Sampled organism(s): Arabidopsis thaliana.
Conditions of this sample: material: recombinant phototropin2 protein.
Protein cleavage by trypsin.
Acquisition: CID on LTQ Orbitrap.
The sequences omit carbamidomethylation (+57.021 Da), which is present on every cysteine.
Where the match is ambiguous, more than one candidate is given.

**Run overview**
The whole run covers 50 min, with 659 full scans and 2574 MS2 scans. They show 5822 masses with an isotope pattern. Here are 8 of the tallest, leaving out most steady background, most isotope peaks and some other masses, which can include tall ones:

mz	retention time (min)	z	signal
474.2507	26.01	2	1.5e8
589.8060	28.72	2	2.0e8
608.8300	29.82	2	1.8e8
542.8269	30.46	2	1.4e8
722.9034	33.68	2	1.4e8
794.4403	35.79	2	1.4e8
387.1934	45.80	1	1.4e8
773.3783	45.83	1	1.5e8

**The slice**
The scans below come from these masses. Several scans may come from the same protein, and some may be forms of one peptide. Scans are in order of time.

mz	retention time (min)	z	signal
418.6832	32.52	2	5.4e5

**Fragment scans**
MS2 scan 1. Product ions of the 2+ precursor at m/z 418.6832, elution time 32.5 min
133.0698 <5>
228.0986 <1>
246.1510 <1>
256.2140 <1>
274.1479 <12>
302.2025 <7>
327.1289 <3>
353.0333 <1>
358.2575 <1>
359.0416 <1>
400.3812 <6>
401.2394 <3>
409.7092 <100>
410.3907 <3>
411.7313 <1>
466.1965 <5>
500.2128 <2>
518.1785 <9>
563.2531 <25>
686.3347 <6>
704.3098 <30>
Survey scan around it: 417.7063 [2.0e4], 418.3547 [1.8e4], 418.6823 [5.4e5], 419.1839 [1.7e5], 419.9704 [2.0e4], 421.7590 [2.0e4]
First choice: DGTPFWN - high
From: Phototropin-2 (PHOT2, P93025)
Identified fragments:
y3 +FWN 466.1965
y4 +P 563.2531
b6 704.3098
b5-H2O 500.2128

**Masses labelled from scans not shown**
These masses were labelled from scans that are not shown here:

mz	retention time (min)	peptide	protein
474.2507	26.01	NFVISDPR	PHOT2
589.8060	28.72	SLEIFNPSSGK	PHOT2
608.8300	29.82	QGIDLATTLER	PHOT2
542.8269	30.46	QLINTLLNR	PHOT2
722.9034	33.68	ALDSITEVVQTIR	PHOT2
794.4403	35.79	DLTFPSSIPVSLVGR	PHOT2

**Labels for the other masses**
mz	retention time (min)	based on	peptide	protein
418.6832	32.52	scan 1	DGTPFWN	PHOT2
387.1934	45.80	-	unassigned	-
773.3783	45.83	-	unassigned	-